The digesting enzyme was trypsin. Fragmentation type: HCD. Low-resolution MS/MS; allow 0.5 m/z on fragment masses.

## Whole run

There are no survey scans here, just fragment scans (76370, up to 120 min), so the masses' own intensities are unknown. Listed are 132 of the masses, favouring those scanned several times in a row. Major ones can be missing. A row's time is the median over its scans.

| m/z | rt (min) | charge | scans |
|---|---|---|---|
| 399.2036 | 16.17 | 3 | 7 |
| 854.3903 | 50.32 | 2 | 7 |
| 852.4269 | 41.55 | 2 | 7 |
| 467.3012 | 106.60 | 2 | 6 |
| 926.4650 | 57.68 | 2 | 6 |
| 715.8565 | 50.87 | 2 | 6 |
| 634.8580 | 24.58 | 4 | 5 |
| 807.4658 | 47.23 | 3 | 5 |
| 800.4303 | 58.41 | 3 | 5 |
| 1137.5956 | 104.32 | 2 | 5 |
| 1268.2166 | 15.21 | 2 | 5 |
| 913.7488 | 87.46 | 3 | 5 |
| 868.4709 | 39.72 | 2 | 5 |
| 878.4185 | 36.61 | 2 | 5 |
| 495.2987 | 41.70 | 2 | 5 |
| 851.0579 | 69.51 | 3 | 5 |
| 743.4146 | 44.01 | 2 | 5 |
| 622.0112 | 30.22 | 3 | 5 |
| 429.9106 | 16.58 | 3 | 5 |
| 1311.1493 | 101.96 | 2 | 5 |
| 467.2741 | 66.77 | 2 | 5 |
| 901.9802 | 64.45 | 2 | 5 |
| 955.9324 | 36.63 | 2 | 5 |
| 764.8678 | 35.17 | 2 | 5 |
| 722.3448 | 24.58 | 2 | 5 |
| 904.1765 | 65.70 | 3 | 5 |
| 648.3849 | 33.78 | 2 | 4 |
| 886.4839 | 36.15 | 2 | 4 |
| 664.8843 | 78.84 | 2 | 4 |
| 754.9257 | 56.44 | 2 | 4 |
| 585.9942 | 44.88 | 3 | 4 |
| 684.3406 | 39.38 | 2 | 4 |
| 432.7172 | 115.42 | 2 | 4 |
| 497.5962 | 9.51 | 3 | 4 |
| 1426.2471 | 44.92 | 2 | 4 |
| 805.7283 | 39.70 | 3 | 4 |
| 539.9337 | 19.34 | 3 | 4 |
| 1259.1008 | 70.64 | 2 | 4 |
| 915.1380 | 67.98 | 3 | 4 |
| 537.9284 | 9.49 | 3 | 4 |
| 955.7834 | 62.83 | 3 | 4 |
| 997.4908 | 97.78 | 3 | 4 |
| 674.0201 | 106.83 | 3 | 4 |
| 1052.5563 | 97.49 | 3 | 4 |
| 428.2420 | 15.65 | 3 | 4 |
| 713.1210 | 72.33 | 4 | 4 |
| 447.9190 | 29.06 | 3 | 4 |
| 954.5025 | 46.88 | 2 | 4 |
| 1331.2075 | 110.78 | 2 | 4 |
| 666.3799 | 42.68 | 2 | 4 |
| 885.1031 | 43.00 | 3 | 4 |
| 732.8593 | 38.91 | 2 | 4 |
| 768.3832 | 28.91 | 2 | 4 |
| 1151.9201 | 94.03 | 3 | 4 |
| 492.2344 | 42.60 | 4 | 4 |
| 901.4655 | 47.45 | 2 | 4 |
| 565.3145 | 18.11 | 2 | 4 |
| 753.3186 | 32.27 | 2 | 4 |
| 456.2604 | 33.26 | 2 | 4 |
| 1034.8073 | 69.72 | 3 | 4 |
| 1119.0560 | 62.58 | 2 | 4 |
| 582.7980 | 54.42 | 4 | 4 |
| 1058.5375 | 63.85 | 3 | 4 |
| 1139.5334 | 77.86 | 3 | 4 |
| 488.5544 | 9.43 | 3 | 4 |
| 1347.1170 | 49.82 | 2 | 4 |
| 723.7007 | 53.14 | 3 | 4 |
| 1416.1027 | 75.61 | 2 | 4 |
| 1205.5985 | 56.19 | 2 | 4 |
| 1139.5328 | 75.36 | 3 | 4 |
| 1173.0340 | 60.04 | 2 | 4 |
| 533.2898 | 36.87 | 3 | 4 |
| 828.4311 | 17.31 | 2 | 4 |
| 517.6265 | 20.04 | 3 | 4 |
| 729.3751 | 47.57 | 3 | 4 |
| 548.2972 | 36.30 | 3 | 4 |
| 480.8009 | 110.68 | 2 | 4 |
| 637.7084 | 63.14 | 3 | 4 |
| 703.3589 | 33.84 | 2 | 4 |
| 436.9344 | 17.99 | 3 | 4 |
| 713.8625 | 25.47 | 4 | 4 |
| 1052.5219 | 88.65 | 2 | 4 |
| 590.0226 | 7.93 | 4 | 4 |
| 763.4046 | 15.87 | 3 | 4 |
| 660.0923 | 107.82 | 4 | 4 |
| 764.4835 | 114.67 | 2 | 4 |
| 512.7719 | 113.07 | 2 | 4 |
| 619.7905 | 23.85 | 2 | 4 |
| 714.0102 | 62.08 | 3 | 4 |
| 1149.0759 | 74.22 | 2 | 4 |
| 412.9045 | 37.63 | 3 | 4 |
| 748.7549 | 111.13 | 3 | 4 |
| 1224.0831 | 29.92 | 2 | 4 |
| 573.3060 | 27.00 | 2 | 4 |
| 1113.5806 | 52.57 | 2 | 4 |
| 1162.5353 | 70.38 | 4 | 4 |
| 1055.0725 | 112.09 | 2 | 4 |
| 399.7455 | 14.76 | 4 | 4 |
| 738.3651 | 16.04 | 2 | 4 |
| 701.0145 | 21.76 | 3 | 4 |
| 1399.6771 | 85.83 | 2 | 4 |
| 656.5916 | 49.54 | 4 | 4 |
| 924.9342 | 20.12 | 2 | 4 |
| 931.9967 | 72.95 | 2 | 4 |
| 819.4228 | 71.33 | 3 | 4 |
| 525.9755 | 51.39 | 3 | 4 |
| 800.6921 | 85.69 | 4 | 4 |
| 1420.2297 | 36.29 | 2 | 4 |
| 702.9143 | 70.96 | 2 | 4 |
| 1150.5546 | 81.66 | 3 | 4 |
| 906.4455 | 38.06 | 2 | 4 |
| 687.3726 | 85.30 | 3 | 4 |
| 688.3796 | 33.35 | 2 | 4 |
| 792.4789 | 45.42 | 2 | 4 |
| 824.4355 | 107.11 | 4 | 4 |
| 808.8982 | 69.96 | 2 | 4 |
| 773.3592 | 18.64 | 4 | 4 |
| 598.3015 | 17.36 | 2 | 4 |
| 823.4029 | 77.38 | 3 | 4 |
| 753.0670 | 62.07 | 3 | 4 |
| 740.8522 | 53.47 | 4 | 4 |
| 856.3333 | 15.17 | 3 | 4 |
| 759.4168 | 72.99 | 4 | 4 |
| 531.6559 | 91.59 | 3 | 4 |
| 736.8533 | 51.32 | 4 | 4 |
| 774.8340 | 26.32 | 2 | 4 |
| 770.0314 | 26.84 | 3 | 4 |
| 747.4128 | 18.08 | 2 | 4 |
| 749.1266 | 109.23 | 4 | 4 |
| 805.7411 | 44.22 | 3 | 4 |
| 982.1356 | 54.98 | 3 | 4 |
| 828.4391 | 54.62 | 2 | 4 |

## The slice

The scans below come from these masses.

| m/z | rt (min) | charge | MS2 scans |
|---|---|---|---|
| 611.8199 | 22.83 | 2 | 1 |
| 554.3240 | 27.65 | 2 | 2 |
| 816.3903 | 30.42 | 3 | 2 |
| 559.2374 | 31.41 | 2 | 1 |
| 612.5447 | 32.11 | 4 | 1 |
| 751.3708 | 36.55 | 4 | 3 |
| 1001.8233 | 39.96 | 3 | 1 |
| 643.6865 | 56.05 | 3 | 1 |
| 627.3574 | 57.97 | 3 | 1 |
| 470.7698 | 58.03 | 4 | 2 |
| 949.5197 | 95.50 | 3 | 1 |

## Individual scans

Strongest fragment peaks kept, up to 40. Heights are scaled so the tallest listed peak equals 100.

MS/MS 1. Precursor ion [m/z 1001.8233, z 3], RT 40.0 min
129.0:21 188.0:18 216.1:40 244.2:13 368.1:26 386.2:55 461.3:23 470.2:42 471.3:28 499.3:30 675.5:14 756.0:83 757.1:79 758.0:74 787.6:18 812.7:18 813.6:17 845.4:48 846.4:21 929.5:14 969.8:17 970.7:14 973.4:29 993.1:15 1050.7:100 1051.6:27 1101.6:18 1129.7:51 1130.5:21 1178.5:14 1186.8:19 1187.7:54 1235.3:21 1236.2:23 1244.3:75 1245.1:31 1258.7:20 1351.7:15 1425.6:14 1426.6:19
Best candidate: NTSTINN(deam)GTPQQAQSMAATIKPGDDWKK
How sure: 30%
Could also be: NTSTINNGTPQQ(deam)AQSMAATIKPGDDWKK (prob. 15%); NTSTINNGTPQQAQ(deam)SMAATIKPGDDWKK (prob. 15%); NTSTINNGTPQ(deam)QAQSMAATIKPGDDWKK (prob. 5%)
Matched peaks (best match): y(3) (461.3), y(7) (845.4), y(10) (1187.7), y(11) (1258.7), y(19)^2+ (1050.7), y(21)^2+ (1129.7), y(23)^2+ (1244.3), b(2) (216.1), y(1)-H2O (129.0), y(18)-H2O^2+ (993.1), b(4)-H2O (386.2), b(5)-H2O (499.3), a(2) (188.0), y(8) or a(10) (973.4), y(7) isotope (846.4)

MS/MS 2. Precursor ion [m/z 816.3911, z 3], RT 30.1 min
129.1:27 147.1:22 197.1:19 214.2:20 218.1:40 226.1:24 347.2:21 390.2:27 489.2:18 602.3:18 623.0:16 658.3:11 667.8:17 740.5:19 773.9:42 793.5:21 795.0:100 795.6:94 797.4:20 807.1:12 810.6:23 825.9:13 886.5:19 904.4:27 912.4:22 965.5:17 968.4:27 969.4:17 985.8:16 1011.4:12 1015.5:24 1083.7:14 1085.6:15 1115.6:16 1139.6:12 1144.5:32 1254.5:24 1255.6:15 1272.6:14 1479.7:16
Best candidate: GRPVTM(ox)YM(ox)PKDQVDSYSLEAK
How sure: 99%
Matched peaks: y(1) (147.1), y(2) (218.1), y(3) (347.2), y(7) (797.4), y(8) (912.4), y(9) (1011.4), y(10) (1139.6), y(11) (1254.5), y(13) (1479.7), y(13)^2+ (740.5), b(2) (214.2), b(6) (658.3), b(8) (968.4), b(14)^2+ (825.9), b(19)^2+ (1115.6), y(1)-H2O (129.1), y(15)-H2O^2+ (886.5), b(2)-NH3 (197.1), p-H2O^3+ (810.6), b(8) isotope (969.4), y(11) isotope (1255.6)

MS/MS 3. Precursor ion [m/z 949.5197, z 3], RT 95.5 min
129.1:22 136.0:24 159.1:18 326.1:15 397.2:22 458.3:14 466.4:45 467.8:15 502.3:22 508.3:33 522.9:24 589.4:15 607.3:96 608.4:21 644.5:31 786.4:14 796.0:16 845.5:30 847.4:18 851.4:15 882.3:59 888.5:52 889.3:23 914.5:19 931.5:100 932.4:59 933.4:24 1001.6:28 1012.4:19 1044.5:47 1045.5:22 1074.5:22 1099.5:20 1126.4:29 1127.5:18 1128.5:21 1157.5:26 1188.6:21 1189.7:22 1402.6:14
Best candidate: HTGLVVPLDAANVDTDAIIPK(carb)QFLQK
How sure: 40%
Matched peaks: y(7) (931.5), y(7)^2+ (466.4), y(8) (1044.5), y(8)^2+ (522.9), y(9) (1157.5), y(23)^3+ (851.4), b(5) (508.3), b(6) (607.3), b(10)^2+ (502.3), b(11) (1074.5), b(12) (1188.6), b(13)^2+ (644.5), b(14) (1402.6), b(17)^2+ (845.5), y(1)-H2O (129.1), b(6)-H2O (589.4), b(9)-H2O or y(7)-NH3 (914.5), b(6) isotope (608.4), y(8) isotope (1045.5)

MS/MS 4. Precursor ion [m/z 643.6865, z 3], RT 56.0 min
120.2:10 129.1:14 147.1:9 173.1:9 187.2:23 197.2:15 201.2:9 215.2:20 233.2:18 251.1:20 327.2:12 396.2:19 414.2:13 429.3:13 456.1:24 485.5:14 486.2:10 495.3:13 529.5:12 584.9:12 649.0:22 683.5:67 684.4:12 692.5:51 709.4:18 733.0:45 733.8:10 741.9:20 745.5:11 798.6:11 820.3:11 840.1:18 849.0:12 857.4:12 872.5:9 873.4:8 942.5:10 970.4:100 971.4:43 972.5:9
Best candidate: LHTYRDAIPTQSVLTIT
How sure: 99%
Matched peaks: y(1) (120.2), y(2) (233.2), b(2) (251.1), b(7) (857.4), b(8) (970.4), b(8)^2+ (486.2), b(10)^2+ (584.9), b(11)^2+ (649.0), b(12)^2+ (692.5), b(13)^2+ (741.9), b(13)^3+ (495.3), b(14)^2+ (798.6), b(15)^2+ (849.0), y(2)-H2O (215.2), b(12)-H2O^2+ (683.5), b(13)-H2O^2+ (733.0), b(7)^2+ or y(4)-H2O (429.3), y(15)^2+ or b(15)-H2O^2+ (840.1), b(8) isotope (971.4)

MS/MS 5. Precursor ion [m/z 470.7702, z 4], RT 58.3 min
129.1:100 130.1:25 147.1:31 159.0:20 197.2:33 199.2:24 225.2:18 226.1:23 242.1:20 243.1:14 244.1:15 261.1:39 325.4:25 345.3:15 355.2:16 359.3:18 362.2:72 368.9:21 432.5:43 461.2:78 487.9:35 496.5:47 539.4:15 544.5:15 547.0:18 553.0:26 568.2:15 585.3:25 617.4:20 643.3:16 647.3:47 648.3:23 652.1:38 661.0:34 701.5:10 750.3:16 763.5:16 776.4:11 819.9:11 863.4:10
Best candidate: KILDDLRHLESVVTNK
How sure: 99%
Matched peaks: y(1) (147.1), y(2) (261.1), y(3) (362.2), y(4) (461.2), y(6) (647.3), y(7) (776.4), y(11)^3+ (432.5), y(13)^2+ (763.5), y(14)^2+ (819.9), y(14)^3+ (547.0), b(2) (242.1), b(3) (355.2), b(5) (585.3), b(8)^2+ (496.5), b(9)^2+ (553.0), b(9)^3+ (368.9), b(10)^2+ (617.4), b(11)^2+ (661.0), y(1)-H2O (129.1), y(2)-NH3 (244.1), b(2)-NH3 (225.2), b(5)-NH3 (568.2), b(11)-H2O^2+ (652.1), b(12)-H2O^2+ (701.5)

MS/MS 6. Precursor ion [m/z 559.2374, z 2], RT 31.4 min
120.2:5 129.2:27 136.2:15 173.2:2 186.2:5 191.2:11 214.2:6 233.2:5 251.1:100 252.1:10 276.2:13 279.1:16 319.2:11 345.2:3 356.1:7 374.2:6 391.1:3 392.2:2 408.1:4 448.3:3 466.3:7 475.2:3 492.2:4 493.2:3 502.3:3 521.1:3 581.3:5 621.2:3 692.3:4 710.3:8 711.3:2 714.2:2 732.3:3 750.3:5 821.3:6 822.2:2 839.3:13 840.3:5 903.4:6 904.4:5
Best candidate: DYEEDFKTA
How sure: 99%
Matched peaks: y(2) (191.2), y(3) (319.2), y(4) (466.3), y(5) (581.3), y(6) (710.3), y(7) (839.3), b(2) (279.1), b(3) (408.1), y(4)-H2O (448.3), y(6)-H2O (692.3), y(7)-H2O (821.3), a(2) (251.1), Y immonium (136.2), y(6) isotope (711.3), y(7) isotope (840.3)

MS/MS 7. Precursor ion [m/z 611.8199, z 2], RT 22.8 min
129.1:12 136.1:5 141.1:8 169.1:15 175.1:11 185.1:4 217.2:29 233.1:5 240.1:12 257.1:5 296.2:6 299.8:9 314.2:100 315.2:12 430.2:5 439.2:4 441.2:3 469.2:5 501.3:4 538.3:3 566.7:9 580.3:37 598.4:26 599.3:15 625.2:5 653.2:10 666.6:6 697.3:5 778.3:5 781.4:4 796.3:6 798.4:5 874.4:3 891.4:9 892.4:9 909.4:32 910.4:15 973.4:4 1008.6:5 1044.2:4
Best candidate: KQPDPETLPPT
How sure: 85%
Could also be: KQPDEPTLPPT (prob. 10%)
Matched peaks (best match): y(2) (217.2), y(3) (314.2), b(2) (257.1), b(4) (469.2), b(7) (796.3), b(8) (909.4), y(3)-H2O (296.2), b(2)-NH3 (240.1), b(7)-H2O (778.3), b(8)-H2O (891.4), a(4) (441.2), a(5) (538.3), b(8) isotope (910.4)

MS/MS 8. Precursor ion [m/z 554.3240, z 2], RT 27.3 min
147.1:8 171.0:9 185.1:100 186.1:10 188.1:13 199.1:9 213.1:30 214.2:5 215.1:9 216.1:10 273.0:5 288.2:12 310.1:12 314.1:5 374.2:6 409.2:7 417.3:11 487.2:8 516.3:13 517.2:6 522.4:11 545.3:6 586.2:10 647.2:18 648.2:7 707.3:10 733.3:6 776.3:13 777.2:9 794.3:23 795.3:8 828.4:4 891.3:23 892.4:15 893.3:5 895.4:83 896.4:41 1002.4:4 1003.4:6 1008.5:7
Best candidate: unknown

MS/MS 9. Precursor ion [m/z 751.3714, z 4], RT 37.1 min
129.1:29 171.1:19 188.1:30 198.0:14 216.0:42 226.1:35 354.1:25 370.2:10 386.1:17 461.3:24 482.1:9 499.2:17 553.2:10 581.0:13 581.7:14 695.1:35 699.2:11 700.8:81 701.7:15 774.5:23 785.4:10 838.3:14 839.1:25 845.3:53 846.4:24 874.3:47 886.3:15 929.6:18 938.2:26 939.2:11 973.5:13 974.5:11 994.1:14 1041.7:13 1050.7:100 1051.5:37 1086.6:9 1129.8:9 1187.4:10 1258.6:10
Best candidate: NTSTINNGTPQQAQSMAATIKPGDDWKK
How sure: 90%
Matched peaks: y(3) (461.3), y(7) (845.3), y(8) (973.5), y(9) (1086.6), y(10) (1187.4), y(11) (1258.6), y(14)^2+ (774.5), y(15)^2+ (838.3), y(16)^2+ (874.3), y(17)^2+ (938.2), y(19)^2+ (1050.7), y(19)^3+ (700.8), y(21)^2+ (1129.8), b(2) (216.0), y(1)-H2O (129.1), b(2)-H2O (198.0), b(4)-H2O (386.1), b(5)-H2O (499.2), b(9)-NH3 (886.3), a(2) (188.1), b(8)-NH3 or y(22)-H2O^3+ (785.4), y(7) isotope (846.4)

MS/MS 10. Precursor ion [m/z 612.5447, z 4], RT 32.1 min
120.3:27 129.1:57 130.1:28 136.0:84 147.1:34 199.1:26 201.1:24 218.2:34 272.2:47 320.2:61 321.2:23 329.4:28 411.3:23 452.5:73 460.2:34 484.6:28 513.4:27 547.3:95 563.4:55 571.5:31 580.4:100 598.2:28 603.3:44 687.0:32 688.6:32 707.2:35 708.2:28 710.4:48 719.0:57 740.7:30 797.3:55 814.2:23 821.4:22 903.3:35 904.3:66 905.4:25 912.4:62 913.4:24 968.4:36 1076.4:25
Same neutral mass as scan 2, at another charge, but 2 min later. Recurring here: that scan's b(8), y(1), y(2), y(7), y(8) and y(13)^2+.
Best candidate: GRPVTM(ox)YM(ox)PKDQVDSYSLEAK
How sure: 99%
Matched peaks: y(1) (147.1), y(2) (218.2), y(4) (460.2), y(5) (547.3), y(6) (710.4), y(7) (797.3), y(8) (912.4), y(13)^2+ (740.7), y(14)^2+ (814.2), b(7) (821.4), b(7)^2+ (411.3), b(8) (968.4), b(8)^2+ (484.6), b(12)^2+ (719.0), y(1)-H2O (129.1), y(2)-NH3 (201.1), Y immonium (136.0), y(8) isotope (913.4)

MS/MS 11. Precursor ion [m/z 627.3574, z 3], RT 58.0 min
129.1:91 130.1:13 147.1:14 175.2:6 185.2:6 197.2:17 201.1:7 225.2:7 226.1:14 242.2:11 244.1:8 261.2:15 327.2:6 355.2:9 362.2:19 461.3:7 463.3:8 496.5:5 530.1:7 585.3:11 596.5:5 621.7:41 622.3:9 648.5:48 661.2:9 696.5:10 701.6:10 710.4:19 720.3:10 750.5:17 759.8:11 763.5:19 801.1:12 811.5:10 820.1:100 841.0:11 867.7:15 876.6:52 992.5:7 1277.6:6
Same neutral mass as scan 5, at another charge and at about the same time. Recurring here: that scan's b(8)^2+, b(11)^2+, y(1), y(2), y(3), y(4), y(13)^2+ and y(14)^2+.
Best candidate: KILDDLRHLESVVTNK
How sure: 99%
Matched peaks: y(1) (147.1), y(2) (261.2), y(3) (362.2), y(4) (461.3), y(11)^2+ (648.5), y(13)^2+ (763.5), y(14)^2+ (820.1), y(15)^2+ (876.6), b(2) (242.2), b(3) (355.2), b(5) (585.3), b(8)^2+ (496.5), b(11)^2+ (661.2), b(12)^2+ (710.4), b(13)^2+ (759.8), y(1)-H2O (129.1), y(2)-NH3 (244.1), b(2)-NH3 (225.2), b(12)-H2O^2+ (701.6), a(3) (327.2), b(15)^2+ or y(15)-H2O^2+ (867.7), p-H2O^3+ (621.7)

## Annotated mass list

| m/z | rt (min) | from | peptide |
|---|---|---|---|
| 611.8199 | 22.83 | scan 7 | KQPDPETLPPT |
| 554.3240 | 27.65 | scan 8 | unassigned |
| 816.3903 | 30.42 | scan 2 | GRPVTM(ox)YM(ox)PKDQVDSYSLEAK |
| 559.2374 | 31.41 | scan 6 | DYEEDFKTA |
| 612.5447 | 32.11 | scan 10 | GRPVTM(ox)YM(ox)PKDQVDSYSLEAK |
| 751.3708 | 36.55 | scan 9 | NTSTINNGTPQQAQSMAATIKPGDDWKK |
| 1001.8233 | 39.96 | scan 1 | NTSTINN(deam)GTPQQAQSMAATIKPGDDWKK (only a guess) |
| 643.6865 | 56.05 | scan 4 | LHTYRDAIPTQSVLTIT |
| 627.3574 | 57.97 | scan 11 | KILDDLRHLESVVTNK |
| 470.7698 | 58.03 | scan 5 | KILDDLRHLESVVTNK |
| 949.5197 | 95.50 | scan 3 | HTGLVVPLDAANVDTDAIIPK(carb)QFLQK (only a guess) |